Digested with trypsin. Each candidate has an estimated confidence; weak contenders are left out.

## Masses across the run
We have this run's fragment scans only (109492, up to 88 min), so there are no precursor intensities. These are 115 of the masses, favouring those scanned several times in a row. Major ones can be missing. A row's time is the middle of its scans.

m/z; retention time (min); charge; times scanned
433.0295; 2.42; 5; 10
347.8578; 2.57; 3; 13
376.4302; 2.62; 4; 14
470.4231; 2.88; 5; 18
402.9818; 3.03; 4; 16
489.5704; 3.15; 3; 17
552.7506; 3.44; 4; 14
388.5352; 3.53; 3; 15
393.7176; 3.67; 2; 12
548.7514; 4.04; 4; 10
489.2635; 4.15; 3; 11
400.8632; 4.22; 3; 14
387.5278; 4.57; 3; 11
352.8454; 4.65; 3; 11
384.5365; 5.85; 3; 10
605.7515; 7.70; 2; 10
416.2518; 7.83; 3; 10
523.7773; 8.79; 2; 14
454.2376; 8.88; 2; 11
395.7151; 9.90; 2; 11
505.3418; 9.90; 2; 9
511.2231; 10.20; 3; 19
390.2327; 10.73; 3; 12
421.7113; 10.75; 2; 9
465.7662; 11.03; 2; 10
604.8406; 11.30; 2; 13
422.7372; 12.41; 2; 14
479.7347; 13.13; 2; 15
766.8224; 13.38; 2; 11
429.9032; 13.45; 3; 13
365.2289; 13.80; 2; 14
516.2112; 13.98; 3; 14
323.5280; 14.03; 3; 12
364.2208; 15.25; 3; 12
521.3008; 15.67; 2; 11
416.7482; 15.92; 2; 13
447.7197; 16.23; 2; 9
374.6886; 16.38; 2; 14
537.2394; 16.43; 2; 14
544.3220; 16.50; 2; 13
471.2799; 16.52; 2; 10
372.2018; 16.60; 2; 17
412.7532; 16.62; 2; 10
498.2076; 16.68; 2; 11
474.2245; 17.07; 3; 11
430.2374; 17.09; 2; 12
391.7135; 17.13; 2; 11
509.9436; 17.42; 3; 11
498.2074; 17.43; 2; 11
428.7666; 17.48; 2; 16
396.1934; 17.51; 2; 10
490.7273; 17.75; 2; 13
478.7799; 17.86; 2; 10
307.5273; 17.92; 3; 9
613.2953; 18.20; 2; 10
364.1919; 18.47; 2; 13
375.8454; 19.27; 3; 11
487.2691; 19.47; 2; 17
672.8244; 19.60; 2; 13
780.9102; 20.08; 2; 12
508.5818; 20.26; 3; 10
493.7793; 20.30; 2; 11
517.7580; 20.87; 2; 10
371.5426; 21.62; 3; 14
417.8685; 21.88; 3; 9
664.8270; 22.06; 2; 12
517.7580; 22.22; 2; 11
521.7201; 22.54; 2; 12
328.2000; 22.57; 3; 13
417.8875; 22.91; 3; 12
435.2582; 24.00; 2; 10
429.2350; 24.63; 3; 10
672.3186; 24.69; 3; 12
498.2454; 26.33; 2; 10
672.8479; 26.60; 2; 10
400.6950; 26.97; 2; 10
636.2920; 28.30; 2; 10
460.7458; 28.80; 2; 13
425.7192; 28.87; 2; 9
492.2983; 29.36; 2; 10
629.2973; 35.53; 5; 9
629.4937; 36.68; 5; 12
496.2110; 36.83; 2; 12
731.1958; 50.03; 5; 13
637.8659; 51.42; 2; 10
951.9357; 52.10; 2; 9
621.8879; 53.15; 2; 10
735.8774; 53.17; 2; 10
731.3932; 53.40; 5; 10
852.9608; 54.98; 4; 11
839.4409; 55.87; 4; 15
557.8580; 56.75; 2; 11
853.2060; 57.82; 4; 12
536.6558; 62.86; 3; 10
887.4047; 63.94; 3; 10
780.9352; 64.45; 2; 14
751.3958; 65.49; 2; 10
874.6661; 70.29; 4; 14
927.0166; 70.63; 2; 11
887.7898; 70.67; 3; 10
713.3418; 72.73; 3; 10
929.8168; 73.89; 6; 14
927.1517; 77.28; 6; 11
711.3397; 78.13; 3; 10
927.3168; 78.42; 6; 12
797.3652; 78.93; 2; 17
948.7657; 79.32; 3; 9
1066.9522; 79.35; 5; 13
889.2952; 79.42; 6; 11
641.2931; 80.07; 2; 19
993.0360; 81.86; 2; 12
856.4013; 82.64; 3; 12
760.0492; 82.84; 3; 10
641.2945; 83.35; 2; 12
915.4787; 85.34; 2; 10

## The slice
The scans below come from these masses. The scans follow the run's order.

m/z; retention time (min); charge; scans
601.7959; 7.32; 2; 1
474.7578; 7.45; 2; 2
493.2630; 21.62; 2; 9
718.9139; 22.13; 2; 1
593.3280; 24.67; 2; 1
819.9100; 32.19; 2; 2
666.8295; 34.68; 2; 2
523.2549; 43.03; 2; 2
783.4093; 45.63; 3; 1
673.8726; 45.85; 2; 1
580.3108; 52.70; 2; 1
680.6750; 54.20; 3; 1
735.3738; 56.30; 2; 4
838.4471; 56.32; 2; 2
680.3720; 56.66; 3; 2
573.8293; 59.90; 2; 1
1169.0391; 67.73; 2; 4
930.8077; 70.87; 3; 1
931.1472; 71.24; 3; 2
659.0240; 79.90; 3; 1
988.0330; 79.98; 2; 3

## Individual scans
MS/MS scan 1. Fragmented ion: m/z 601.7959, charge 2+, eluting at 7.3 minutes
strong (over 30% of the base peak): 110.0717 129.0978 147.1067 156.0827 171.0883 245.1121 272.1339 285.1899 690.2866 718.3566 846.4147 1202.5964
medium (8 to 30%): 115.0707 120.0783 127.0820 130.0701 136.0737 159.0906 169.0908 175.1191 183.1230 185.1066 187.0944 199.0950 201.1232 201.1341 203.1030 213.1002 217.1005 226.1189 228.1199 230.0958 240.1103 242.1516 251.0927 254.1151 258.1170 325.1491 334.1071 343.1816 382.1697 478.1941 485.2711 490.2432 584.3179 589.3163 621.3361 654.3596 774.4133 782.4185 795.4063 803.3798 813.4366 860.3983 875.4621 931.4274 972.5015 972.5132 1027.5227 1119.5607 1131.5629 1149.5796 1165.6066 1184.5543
Ranked matches:
* EGAVQEVM(ox)APR (confidence 90%)
Matched peaks: 175.1191 (y1), 490.2432 (y4), 589.3163 (y5), 718.3566 (y6), 846.4147 (y7), 860.3983 (b8), 931.4274 (b9), 654.3596 (y6-CH4SO), 782.4185 (y7-CH4SO)

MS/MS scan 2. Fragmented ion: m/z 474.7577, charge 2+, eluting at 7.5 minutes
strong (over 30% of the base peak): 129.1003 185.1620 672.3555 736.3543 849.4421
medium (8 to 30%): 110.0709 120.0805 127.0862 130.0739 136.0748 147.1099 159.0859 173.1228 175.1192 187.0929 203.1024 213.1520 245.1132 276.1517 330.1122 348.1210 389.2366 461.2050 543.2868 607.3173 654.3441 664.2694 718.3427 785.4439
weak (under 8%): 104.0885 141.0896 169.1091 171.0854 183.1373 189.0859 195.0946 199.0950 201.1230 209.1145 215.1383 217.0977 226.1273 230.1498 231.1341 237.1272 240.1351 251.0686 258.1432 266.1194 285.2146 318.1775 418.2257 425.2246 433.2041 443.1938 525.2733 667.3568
Ranked matches:
* VIEM(ox)ALEK (confidence 99%)
Matched peaks: 147.1099 (y1), 276.1517 (y2), 389.2366 (y3), 607.3173 (y5), 736.3543 (y6), 849.4421 (y7), 425.2246 (y7^2), 258.1432 (y2-H2O), 672.3555 (y6-CH4SO), 718.3427 (y6-H2O), 785.4439 (y7-CH4SO), 185.1620 (a2), 330.1122 (internal EM(ox)A-H2O), 348.1210 (internal EM(ox)A), 461.2050 (internal IEM(ox)A)

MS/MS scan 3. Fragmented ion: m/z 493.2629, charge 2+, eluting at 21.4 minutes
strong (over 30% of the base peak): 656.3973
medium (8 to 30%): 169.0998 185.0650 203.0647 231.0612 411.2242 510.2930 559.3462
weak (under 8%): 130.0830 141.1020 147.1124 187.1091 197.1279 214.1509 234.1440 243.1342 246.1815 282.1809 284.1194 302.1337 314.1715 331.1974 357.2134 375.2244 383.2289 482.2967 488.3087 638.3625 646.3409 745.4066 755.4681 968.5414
Ranked matches:
* DDVPAIEVK (confidence 99%)
Matched peaks: 147.1124 (y1), 246.1815 (y2), 375.2244 (y3), 488.3087 (y4), 559.3462 (y5), 656.3973 (y6), 755.4681 (y7), 231.0612 (b2), 357.2134 (y3-H2O), 203.0647 (a2), 302.1337 (a3), 197.1279 (internal VP), 243.1342 (internal IE), 282.1809 (internal PAI), 314.1715 (internal AIE), 411.2242 (internal PAIE), 510.2930 (internal PAIEV)

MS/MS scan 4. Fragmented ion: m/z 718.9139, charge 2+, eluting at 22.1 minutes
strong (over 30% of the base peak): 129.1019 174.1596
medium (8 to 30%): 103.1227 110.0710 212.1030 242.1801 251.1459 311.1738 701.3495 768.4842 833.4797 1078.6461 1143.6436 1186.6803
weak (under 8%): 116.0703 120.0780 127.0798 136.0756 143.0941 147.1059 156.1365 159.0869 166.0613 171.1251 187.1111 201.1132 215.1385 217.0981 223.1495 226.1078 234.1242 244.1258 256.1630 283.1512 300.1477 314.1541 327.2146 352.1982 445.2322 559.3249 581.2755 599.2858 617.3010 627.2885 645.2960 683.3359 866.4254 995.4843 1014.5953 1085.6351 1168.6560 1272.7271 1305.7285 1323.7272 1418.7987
Ranked matches:
* LHTATLQLANNIK (confidence 90%)
Matched peaks: 559.3249 (y5), 1014.5953 (y9), 1085.6351 (y10), 1186.6803 (y11), 1323.7272 (y12), 251.1459 (b2), 352.1982 (b3), 129.1019 (y1-H2O), 1168.6560 (y11-H2O), 1305.7285 (y12-H2O), 1272.7271 (b12-H2O), 110.0710 (immonium H)

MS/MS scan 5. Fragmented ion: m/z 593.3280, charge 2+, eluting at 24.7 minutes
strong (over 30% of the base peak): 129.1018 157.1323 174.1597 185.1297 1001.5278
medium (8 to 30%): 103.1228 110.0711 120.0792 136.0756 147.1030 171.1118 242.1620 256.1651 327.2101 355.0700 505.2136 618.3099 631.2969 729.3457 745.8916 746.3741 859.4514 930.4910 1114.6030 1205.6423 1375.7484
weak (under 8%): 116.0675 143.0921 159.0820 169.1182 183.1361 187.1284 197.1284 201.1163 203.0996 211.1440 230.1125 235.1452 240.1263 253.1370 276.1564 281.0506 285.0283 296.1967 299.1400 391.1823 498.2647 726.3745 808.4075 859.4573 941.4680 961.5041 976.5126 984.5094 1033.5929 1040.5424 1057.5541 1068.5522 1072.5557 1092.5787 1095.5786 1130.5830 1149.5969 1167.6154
Ranked matches:
* AIAALQNIDEK (confidence 99%)
Matched peaks: 276.1564 (y2), 391.1823 (y3), 618.3099 (y5), 746.3741 (y6), 859.4514 (y7), 930.4910 (y8), 1001.5278 (y9), 1114.6030 (y10), 185.1297 (b2), 256.1651 (b3), 129.1018 (y1-H2O), 729.3457 (y6-NH3), 984.5094 (y9-NH3), 157.1323 (a2)

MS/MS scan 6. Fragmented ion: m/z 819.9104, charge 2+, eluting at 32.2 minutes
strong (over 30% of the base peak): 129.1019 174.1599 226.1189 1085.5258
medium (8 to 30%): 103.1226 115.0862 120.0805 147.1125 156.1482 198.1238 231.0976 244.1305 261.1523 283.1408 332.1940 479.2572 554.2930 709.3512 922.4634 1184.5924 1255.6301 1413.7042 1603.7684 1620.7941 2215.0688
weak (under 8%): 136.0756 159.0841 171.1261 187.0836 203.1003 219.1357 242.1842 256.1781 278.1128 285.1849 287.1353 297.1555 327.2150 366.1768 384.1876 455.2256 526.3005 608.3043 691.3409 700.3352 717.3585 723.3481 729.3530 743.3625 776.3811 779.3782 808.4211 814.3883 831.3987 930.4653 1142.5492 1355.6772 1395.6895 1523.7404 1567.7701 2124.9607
Ranked matches:
* PQGTAVYNVTEFANK (confidence 99%)
Matched peaks: 147.1125 (y1), 261.1523 (y2), 332.1940 (y3), 479.2572 (y4), 608.3043 (y5), 709.3512 (y6), 808.4211 (y7), 922.4634 (y8), 1085.5258 (y9), 1184.5924 (y10), 1255.6301 (y11), 1413.7042 (y13), 226.1189 (b2), 283.1408 (b3), 384.1876 (b4), 455.2256 (b5), 554.2930 (b6), 717.3585 (b7), 831.3987 (b8), 930.4653 (b9), 129.1019 (y1-H2O), 244.1305 (y2-NH3), 691.3409 (y6-H2O), 1395.6895 (y13-H2O), 1523.7404 (y14-H2O), 366.1768 (b4-H2O), 700.3352 (b7-NH3), 1142.5492 (b11-H2O), 198.1238 (a2), 526.3005 (a6), 231.0976 (internal TE), 278.1128 (internal YN), 287.1353 (internal QGT), 120.0805 (immonium F), 136.0756 (immonium Y)

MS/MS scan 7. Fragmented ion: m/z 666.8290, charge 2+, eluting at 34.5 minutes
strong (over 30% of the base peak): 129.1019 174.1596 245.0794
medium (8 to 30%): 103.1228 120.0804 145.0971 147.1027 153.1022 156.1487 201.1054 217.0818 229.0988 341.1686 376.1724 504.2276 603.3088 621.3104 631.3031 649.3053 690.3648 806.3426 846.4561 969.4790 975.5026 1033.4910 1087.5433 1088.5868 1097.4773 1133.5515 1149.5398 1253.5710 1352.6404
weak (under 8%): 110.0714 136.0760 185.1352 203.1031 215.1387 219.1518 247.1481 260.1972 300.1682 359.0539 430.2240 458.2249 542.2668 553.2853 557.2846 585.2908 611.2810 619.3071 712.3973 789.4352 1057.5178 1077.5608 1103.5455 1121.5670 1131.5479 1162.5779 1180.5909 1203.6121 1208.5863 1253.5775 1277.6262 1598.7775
Ranked matches:
* DELEGVSEDVIK (confidence 95%)
Matched peaks: 260.1972 (y2), 690.3648 (y6), 789.4352 (y7), 846.4561 (y8), 975.5026 (y9), 1088.5868 (y10), 245.0794 (b2), 129.1019 (y1-H2O), 217.0818 (a2)

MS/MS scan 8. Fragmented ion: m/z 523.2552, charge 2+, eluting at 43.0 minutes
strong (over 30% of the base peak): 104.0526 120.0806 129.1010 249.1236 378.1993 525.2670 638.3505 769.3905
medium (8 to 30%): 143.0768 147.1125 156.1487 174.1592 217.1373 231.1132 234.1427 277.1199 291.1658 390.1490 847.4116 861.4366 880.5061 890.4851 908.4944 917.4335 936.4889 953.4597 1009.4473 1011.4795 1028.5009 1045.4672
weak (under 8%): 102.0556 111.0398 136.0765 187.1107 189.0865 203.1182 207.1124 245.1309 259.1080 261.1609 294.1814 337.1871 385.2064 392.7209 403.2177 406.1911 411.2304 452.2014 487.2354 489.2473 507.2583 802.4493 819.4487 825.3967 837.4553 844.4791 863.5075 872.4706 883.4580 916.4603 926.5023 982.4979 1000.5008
Ranked matches:
* EFMIFSGSK (confidence 99%)
Matched peaks: 147.1125 (y1), 234.1427 (y2), 291.1658 (y3), 378.1993 (y4), 525.2670 (y5), 638.3505 (y6), 769.3905 (y7), 916.4603 (y8), 277.1199 (b2), 129.1010 (y1-H2O), 507.2583 (y5-H2O), 259.1080 (b2-H2O), 390.1490 (b3-H2O), 102.0556 (a1), 249.1236 (a2), 217.1373 (internal MI-CO), 245.1309 (internal MI), 261.1609 (internal IF), 104.0526 (immonium M), 120.0806 (immonium F)

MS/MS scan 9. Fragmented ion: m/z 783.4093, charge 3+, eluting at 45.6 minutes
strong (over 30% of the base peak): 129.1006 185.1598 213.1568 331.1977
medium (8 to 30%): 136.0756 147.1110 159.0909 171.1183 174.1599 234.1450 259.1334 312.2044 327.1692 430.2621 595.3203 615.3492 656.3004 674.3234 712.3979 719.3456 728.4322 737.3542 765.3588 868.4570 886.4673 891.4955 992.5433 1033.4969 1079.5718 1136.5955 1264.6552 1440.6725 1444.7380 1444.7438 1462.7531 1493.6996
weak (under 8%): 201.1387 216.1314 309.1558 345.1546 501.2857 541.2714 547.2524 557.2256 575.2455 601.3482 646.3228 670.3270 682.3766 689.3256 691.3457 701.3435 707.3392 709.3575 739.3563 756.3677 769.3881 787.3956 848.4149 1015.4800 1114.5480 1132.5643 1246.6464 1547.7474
Ranked matches:
* IVVTETGWPTQGSTYINAVPSK (confidence 99%)
Matched peaks: 147.1110 (y1), 234.1450 (y2), 331.1977 (y3), 430.2621 (y4), 615.3492 (y6), 728.4322 (y7), 891.4955 (y8), 992.5433 (y9), 1079.5718 (y10), 1136.5955 (y11), 1264.6552 (y12), 1462.7531 (y14), 213.1568 (b2), 886.4673 (b8), 129.1006 (y1-H2O), 216.1314 (y2-H2O), 1246.6464 (y12-H2O), 1444.7438 (y14-H2O), 682.3766 (b7-H2O), 868.4570 (b8-H2O), 309.1558 (internal PTQ-H2O), 327.1692 (internal PTQ), 345.1546 (internal TGW), 136.0756 (immonium Y), 159.0909 (immonium W)

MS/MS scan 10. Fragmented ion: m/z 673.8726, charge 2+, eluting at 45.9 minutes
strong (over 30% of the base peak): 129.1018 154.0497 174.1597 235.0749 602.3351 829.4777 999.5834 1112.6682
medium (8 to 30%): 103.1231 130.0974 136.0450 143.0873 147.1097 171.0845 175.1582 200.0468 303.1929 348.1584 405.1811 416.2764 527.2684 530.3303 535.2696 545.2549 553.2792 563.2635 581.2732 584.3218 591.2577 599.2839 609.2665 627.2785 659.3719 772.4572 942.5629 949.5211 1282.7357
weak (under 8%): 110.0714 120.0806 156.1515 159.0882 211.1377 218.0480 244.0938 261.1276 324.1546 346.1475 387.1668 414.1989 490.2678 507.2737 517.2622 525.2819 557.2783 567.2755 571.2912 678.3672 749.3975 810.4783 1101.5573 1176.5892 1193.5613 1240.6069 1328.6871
Ranked matches:
* SM(ox)LGLGLENIGVK (confidence 99%)
Matched peaks: 530.3303 (y5), 659.3719 (y6), 772.4572 (y7), 829.4777 (y8), 942.5629 (y9), 999.5834 (y10), 1112.6682 (y11), 235.0749 (b2), 348.1584 (b3), 405.1811 (b4), 1101.5573 (b11), 129.1018 (y1-H2O), 387.1668 (b4-H2O), 557.2783 (b6-H2O), 414.1989 (internal GLEN)

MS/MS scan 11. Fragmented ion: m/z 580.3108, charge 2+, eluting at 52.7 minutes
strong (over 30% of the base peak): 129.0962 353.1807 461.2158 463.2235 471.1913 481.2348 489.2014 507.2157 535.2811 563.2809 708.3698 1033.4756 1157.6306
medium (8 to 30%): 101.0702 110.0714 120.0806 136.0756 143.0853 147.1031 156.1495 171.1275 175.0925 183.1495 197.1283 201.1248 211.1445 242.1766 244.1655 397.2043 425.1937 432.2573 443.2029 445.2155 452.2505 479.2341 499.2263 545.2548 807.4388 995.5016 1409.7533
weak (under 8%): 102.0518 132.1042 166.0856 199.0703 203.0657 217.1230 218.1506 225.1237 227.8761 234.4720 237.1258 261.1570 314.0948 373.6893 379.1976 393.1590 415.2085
Ranked matches:
* (pyro)-QLQVEFGTVR (confidence 90%)
Matched peaks: 432.2573 (y4), 708.3698 (y6), 807.4388 (y7), 225.1237 (b2), 353.1807 (b3), 452.2505 (b4), 563.2809 (b5-H2O), 197.1283 (a2), 101.0702 (immonium Q), 120.0806 (immonium F)

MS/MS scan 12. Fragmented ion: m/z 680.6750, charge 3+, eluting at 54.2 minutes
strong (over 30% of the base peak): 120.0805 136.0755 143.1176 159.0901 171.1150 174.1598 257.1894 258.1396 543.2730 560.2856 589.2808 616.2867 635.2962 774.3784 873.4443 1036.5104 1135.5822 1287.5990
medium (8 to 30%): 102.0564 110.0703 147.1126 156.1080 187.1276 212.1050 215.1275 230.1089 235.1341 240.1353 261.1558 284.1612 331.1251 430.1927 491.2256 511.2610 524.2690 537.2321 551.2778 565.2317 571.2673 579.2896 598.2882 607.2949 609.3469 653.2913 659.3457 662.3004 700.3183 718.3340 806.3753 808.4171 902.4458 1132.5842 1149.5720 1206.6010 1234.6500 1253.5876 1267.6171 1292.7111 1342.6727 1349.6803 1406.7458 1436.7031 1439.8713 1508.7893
Ranked matches:
* VASAFGASDVVYVDVFEHK (confidence 99%)
Matched peaks: 147.1126 (y1), 560.2856 (y4), 659.3457 (y5), 774.3784 (y6), 873.4443 (y7), 1036.5104 (y8), 1135.5822 (y9), 1234.6500 (y10), 1349.6803 (y11), 1436.7031 (y12), 171.1150 (b2), 806.3753 (b9), 240.1353 (b3-H2O), 1149.5720 (b12-H2O), 143.1176 (a2), 331.1251 (internal GASD), 102.0564 (immonium E), 110.0703 (immonium H), 120.0805 (immonium F), 136.0755 (immonium Y)

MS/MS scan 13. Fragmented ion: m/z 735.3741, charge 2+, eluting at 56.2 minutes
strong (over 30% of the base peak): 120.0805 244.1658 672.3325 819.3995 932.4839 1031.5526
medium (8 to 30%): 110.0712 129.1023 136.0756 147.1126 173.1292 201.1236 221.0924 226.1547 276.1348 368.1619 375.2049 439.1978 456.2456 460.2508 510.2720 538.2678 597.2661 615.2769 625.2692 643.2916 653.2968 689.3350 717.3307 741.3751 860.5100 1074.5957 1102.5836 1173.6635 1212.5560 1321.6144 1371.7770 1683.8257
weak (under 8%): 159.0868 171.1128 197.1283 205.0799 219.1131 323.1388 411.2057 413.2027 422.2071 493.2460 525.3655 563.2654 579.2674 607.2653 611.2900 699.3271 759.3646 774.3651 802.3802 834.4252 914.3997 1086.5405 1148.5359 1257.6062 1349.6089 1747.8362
Ranked matches:
* YGFAVIFPDTSPR (confidence 98%)
Matched peaks: 460.2508 (y4), 672.3325 (y6), 819.3995 (y7), 932.4839 (y8), 1031.5526 (y9), 1102.5836 (y10), 221.0924 (b2), 368.1619 (b3), 439.1978 (b4), 538.2678 (b5), 802.3802 (y7-NH3), 411.2057 (a4), 510.2720 (a5), 171.1128 (internal AV), 219.1131 (internal FA), 276.1348 (internal GFA), 375.2049 (internal GFAV), 120.0805 (immonium F), 136.0756 (immonium Y)

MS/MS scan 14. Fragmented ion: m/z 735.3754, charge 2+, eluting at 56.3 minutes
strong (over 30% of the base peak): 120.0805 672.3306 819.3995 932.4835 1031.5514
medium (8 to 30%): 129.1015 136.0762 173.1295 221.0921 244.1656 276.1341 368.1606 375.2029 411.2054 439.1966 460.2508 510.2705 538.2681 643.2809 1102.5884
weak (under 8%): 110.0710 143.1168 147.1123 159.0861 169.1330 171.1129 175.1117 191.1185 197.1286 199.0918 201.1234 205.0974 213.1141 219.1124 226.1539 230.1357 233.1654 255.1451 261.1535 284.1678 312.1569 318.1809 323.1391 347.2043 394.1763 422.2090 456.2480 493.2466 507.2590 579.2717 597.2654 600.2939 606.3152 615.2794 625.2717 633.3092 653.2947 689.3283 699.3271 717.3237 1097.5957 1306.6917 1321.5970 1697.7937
The same precursor as scan 13 and at about the same time. Recurring here: scan 13's b4, b5, y4, y6, y7, y8, y9 and y10.
Ranked matches:
* YGFAVIFPDTSPR (confidence 99%)
Matched peaks: 460.2508 (y4), 672.3306 (y6), 819.3995 (y7), 932.4835 (y8), 1031.5514 (y9), 1102.5884 (y10), 221.0921 (b2), 368.1606 (b3), 439.1966 (b4), 538.2681 (b5), 255.1451 (y2-NH3), 411.2054 (a4), 510.2705 (a5), 143.1168 (internal AV-CO), 171.1129 (internal AV), 191.1185 (internal FA-CO), 205.0974 (internal GF), 219.1124 (internal FA), 276.1341 (internal GFA), 318.1809 (internal FAV), 375.2029 (internal GFAV), 120.0805 (immonium F), 136.0762 (immonium Y)

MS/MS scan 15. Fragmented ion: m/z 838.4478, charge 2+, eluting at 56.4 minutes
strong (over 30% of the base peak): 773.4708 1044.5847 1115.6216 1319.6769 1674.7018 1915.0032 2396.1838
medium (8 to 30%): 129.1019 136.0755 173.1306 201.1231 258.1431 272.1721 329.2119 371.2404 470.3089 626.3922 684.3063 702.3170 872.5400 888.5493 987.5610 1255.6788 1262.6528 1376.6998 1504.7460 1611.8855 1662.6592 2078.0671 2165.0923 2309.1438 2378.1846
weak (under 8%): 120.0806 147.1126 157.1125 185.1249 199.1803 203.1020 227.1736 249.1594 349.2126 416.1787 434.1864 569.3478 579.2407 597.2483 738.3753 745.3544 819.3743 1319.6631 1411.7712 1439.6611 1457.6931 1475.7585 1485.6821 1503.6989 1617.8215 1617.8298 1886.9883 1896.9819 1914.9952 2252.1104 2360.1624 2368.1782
Ranked matches:
* SLGVGM(ox)AGDVFGVVVPR (confidence 99%)
Matched peaks: 272.1721 (y2), 371.2404 (y3), 470.3089 (y4), 626.3922 (y6), 773.4708 (y7), 872.5400 (y8), 987.5610 (y9), 1044.5847 (y10), 1115.6216 (y11), 1262.6528 (y12), 1319.6769 (y13), 1475.7585 (y15), 201.1231 (b2), 258.1431 (b3), 1255.6788 (y13-CH4SO), 1411.7712 (y15-CH4SO), 173.1306 (a2), 120.0806 (immonium F)

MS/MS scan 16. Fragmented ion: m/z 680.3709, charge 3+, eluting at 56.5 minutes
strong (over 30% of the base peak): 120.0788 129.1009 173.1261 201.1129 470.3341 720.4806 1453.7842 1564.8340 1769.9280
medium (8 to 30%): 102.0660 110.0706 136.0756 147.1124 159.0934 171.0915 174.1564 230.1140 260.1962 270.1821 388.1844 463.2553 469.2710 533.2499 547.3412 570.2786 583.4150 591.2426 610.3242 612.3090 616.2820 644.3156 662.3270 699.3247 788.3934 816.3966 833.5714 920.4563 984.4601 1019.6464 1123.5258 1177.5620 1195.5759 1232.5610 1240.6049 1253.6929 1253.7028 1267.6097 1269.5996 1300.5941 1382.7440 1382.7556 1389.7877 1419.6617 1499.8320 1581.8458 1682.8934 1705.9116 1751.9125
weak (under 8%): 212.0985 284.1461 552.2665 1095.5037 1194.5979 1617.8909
Ranked matches:
* GVISTQAESM(ox)WIHLPIIK (confidence 99%)
Matched peaks: 147.1124 (y1), 260.1962 (y2), 470.3341 (y4), 583.4150 (y5), 720.4806 (y6), 833.5714 (y7), 1019.6464 (y8), 1253.7028 (y10), 1382.7556 (y11), 1453.7842 (y12), 1581.8458 (y13), 1682.8934 (y14), 1769.9280 (y15), 270.1821 (b3), 1389.7877 (y12-CH4SO), 1564.8340 (y13-NH3), 1751.9125 (y15-H2O), 129.1009 (a2), 230.1140 (internal TQ), 388.1844 (internal STQA), 110.0706 (immonium H), 159.0934 (immonium W)

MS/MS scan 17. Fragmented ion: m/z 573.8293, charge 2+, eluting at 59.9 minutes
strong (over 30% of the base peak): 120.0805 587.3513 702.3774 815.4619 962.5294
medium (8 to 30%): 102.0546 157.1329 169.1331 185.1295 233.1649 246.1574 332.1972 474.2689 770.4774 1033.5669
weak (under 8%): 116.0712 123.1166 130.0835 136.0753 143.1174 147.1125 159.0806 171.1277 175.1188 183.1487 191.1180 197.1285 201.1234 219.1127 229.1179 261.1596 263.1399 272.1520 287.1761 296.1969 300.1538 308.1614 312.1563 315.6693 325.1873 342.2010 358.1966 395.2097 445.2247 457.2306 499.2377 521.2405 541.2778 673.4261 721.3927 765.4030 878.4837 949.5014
Ranked matches:
* LAFIDLVEAR (confidence 99%)
Matched peaks: 175.1188 (y1), 246.1574 (y2), 474.2689 (y4), 587.3513 (y5), 702.3774 (y6), 815.4619 (y7), 962.5294 (y8), 1033.5669 (y9), 185.1295 (b2), 332.1972 (b3), 157.1329 (a2), 191.1180 (internal AF-CO), 201.1234 (internal ID-CO), 219.1127 (internal AF), 229.1179 (internal ID), 233.1649 (internal FI-CO), 261.1596 (internal FI), 300.1538 (internal VEA), 342.2010 (internal IDL), 457.2306 (internal DLVE), 102.0546 (immonium E), 120.0805 (immonium F)

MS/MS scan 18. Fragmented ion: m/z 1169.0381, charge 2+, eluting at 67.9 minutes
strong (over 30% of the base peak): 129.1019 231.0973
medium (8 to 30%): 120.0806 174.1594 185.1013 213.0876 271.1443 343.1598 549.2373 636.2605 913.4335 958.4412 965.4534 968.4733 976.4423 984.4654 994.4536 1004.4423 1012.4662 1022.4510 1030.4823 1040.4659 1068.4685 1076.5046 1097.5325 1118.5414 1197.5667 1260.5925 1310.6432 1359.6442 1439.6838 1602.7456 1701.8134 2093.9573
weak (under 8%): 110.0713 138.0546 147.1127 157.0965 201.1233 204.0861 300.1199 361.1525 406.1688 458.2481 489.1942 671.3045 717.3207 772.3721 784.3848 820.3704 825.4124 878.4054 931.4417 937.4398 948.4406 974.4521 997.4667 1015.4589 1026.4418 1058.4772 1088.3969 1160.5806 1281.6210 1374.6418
Ranked matches:
* LDNPSGSLEFHLEYVFNGSPD (confidence 99%)
Matched peaks: 231.0973 (y2), 489.1942 (y5), 636.2605 (y6), 343.1598 (b3), 671.3045 (b7), 784.3848 (b8), 913.4335 (b9), 1197.5667 (b11), 1310.6432 (b12), 1439.6838 (b13), 1602.7456 (b14), 1701.8134 (b15), 213.0876 (y2-H2O), 300.1199 (y3-H2O), 717.3207 (y7-H2O), 201.1233 (a2), 110.0713 (immonium H), 120.0806 (immonium F)

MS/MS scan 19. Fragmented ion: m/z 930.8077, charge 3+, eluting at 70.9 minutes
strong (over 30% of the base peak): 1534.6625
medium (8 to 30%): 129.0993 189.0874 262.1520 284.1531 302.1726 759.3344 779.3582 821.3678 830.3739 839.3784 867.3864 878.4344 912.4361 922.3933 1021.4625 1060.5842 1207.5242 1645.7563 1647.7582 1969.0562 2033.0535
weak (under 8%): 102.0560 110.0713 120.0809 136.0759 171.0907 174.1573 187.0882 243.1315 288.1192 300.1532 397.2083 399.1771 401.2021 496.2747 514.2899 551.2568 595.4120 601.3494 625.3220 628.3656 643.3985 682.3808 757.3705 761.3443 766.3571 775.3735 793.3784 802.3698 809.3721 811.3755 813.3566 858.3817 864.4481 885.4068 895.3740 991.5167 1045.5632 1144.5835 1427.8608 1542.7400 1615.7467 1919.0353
Ranked matches:
* STLINVLTGELLPTEGEVYTHENCR selected as M+2 (confidence 90%)
Matched peaks: 759.3344 (y6), 922.3933 (y7), 1021.4625 (y8), 1207.5242 (y10), 1534.6625 (y13), 1647.7582 (y14), 189.0874 (b2), 302.1726 (b3), 628.3656 (b6), 288.1192 (internal TGE), 102.0560 (immonium E), 110.0713 (immonium H), 136.0759 (immonium Y)

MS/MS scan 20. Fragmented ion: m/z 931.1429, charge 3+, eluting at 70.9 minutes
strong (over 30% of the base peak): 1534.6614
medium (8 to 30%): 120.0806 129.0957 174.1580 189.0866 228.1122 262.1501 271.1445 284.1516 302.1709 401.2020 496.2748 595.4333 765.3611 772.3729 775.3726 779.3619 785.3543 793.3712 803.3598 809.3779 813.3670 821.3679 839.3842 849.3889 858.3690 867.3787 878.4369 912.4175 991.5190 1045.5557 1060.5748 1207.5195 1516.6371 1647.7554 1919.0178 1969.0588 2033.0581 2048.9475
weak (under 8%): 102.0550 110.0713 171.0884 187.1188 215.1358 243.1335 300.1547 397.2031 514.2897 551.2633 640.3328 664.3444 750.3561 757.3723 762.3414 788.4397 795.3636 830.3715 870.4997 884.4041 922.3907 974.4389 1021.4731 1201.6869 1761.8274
Ranked matches:
* STLINVLTGELLPTEGEVYTHENCR selected as M+3 (confidence 65%)
Matched peaks: 922.3907 (y7), 1207.5195 (y10), 1534.6614 (y13), 1647.7554 (y14), 189.0866 (b2), 302.1709 (b3), 1516.6371 (y13-H2O), 300.1547 (internal GEL), 401.2020 (internal LTGE), 102.0550 (immonium E), 110.0713 (immonium H)

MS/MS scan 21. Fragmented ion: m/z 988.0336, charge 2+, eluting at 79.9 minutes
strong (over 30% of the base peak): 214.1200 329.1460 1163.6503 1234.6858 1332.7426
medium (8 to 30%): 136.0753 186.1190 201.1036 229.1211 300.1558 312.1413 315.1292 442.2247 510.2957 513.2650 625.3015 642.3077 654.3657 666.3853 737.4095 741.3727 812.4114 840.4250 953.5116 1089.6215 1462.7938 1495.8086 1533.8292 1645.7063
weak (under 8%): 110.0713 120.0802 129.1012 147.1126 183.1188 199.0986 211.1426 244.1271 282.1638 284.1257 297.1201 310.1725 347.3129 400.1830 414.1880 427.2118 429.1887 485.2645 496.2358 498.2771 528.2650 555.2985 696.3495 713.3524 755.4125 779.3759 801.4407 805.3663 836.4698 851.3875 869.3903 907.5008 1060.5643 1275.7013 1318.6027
Ranked matches:
* NVDLAEVAPILCAGVTVYK (confidence 99%)
Matched peaks: 147.1126 (y1), 310.1725 (y2), 510.2957 (y4), 666.3853 (y6), 737.4095 (y7), 840.4250 (y8), 953.5116 (y9), 1163.6503 (y11), 1234.6858 (y12), 1462.7938 (y14), 1533.8292 (y15), 214.1200 (b2), 329.1460 (b3), 442.2247 (b4), 513.2650 (b5), 642.3077 (b6), 741.3727 (b7), 812.4114 (b8), 129.1012 (y1-H2O), 496.2358 (b5-NH3), 211.1426 (internal PI), 300.1558 (internal DLA), 498.2771 (internal PILCA), 555.2985 (internal PILCAG), 136.0753 (immonium Y)

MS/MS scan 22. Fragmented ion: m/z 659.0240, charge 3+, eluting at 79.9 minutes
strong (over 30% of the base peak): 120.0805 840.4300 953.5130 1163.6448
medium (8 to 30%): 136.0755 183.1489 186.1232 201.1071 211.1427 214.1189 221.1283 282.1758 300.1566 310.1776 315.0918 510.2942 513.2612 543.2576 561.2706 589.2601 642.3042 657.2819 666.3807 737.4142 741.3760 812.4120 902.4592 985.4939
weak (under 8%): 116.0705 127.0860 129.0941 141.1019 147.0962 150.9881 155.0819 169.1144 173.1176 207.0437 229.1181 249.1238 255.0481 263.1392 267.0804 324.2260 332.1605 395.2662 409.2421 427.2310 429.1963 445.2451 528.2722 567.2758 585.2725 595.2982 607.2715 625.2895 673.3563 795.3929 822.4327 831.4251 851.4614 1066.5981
Same neutral mass as scan 21, in a different charge state and at about the same time. Shared peaks include that scan's b8, y2, y4, y6, y7, y8, y9 and y11.
Ranked matches:
* NVDLAEVAPILCAGVTVYK (confidence 99%)
Matched peaks: 310.1776 (y2), 409.2421 (y3), 510.2942 (y4), 666.3807 (y6), 737.4142 (y7), 840.4300 (y8), 953.5130 (y9), 1066.5981 (y10), 1163.6448 (y11), 214.1189 (b2), 513.2612 (b5), 642.3042 (b6), 741.3760 (b7), 812.4120 (b8), 822.4327 (y8-H2O), 625.2895 (b6-NH3), 795.3929 (b8-NH3), 186.1232 (a2), 183.1489 (internal PI-CO), 211.1427 (internal PI), 229.1181 (internal DL), 263.1392 (internal VY), 300.1566 (internal DLA), 324.2260 (internal PIL), 395.2662 (internal APIL), 429.1963 (internal DLAE), 136.0755 (immonium Y)

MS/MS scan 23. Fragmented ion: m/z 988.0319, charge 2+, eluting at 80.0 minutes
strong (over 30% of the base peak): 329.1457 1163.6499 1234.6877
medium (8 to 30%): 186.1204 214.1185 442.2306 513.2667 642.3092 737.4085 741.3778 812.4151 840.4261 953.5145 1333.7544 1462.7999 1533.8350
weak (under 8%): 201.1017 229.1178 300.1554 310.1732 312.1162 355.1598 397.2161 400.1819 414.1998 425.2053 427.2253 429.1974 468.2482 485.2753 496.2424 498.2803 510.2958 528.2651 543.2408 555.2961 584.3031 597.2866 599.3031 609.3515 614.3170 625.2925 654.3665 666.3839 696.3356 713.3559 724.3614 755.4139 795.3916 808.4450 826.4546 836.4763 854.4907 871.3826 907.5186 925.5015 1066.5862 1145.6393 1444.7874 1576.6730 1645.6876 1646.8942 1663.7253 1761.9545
The same neutral mass as scan 22, at another charge and at about the same time. The peaks in common include scan 22's b8, y2, y4, y6, y8, y9, y10 and y11.
Ranked matches:
* NVDLAEVAPILCAGVTVYK (confidence 99%)
Matched peaks: 310.1732 (y2), 510.2958 (y4), 666.3839 (y6), 840.4261 (y8), 953.5145 (y9), 1066.5862 (y10), 1163.6499 (y11), 1234.6877 (y12), 1333.7544 (y13), 1462.7999 (y14), 1533.8350 (y15), 1761.9545 (y17), 214.1185 (b2), 329.1457 (b3), 442.2306 (b4), 513.2667 (b5), 642.3092 (b6), 741.3778 (b7), 812.4151 (b8), 1145.6393 (y11-H2O), 1444.7874 (y14-H2O), 312.1162 (b3-NH3), 425.2053 (b4-NH3), 496.2424 (b5-NH3), 795.3916 (b8-NH3), 186.1204 (a2), 485.2753 (a5), 614.3170 (a6), 229.1178 (internal DL), 300.1554 (internal DLA), 429.1974 (internal DLAE), 555.2961 (internal PILCAG)

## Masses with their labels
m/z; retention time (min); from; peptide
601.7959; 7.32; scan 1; EGAVQEVM(ox)APR
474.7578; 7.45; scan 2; VIEM(ox)ALEK
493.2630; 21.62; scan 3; DDVPAIEVK
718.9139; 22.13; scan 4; LHTATLQLANNIK
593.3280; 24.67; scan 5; AIAALQNIDEK
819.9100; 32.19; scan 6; PQGTAVYNVTEFANK
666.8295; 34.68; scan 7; DELEGVSEDVIK
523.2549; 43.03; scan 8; EFMIFSGSK
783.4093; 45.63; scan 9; IVVTETGWPTQGSTYINAVPSK
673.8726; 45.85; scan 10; SM(ox)LGLGLENIGVK
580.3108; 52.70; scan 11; (pyro)-QLQVEFGTVR
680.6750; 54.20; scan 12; VASAFGASDVVYVDVFEHK
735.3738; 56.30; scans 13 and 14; YGFAVIFPDTSPR
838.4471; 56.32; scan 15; SLGVGM(ox)AGDVFGVVVPR
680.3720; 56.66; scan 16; GVISTQAESM(ox)WIHLPIIK
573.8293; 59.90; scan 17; LAFIDLVEAR
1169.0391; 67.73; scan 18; LDNPSGSLEFHLEYVFNGSPD
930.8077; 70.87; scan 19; STLINVLTGELLPTEGEVYTHENCR selected as M+2
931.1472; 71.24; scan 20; STLINVLTGELLPTEGEVYTHENCR selected as M+3 (uncertain)
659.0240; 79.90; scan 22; NVDLAEVAPILCAGVTVYK
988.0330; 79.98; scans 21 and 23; NVDLAEVAPILCAGVTVYK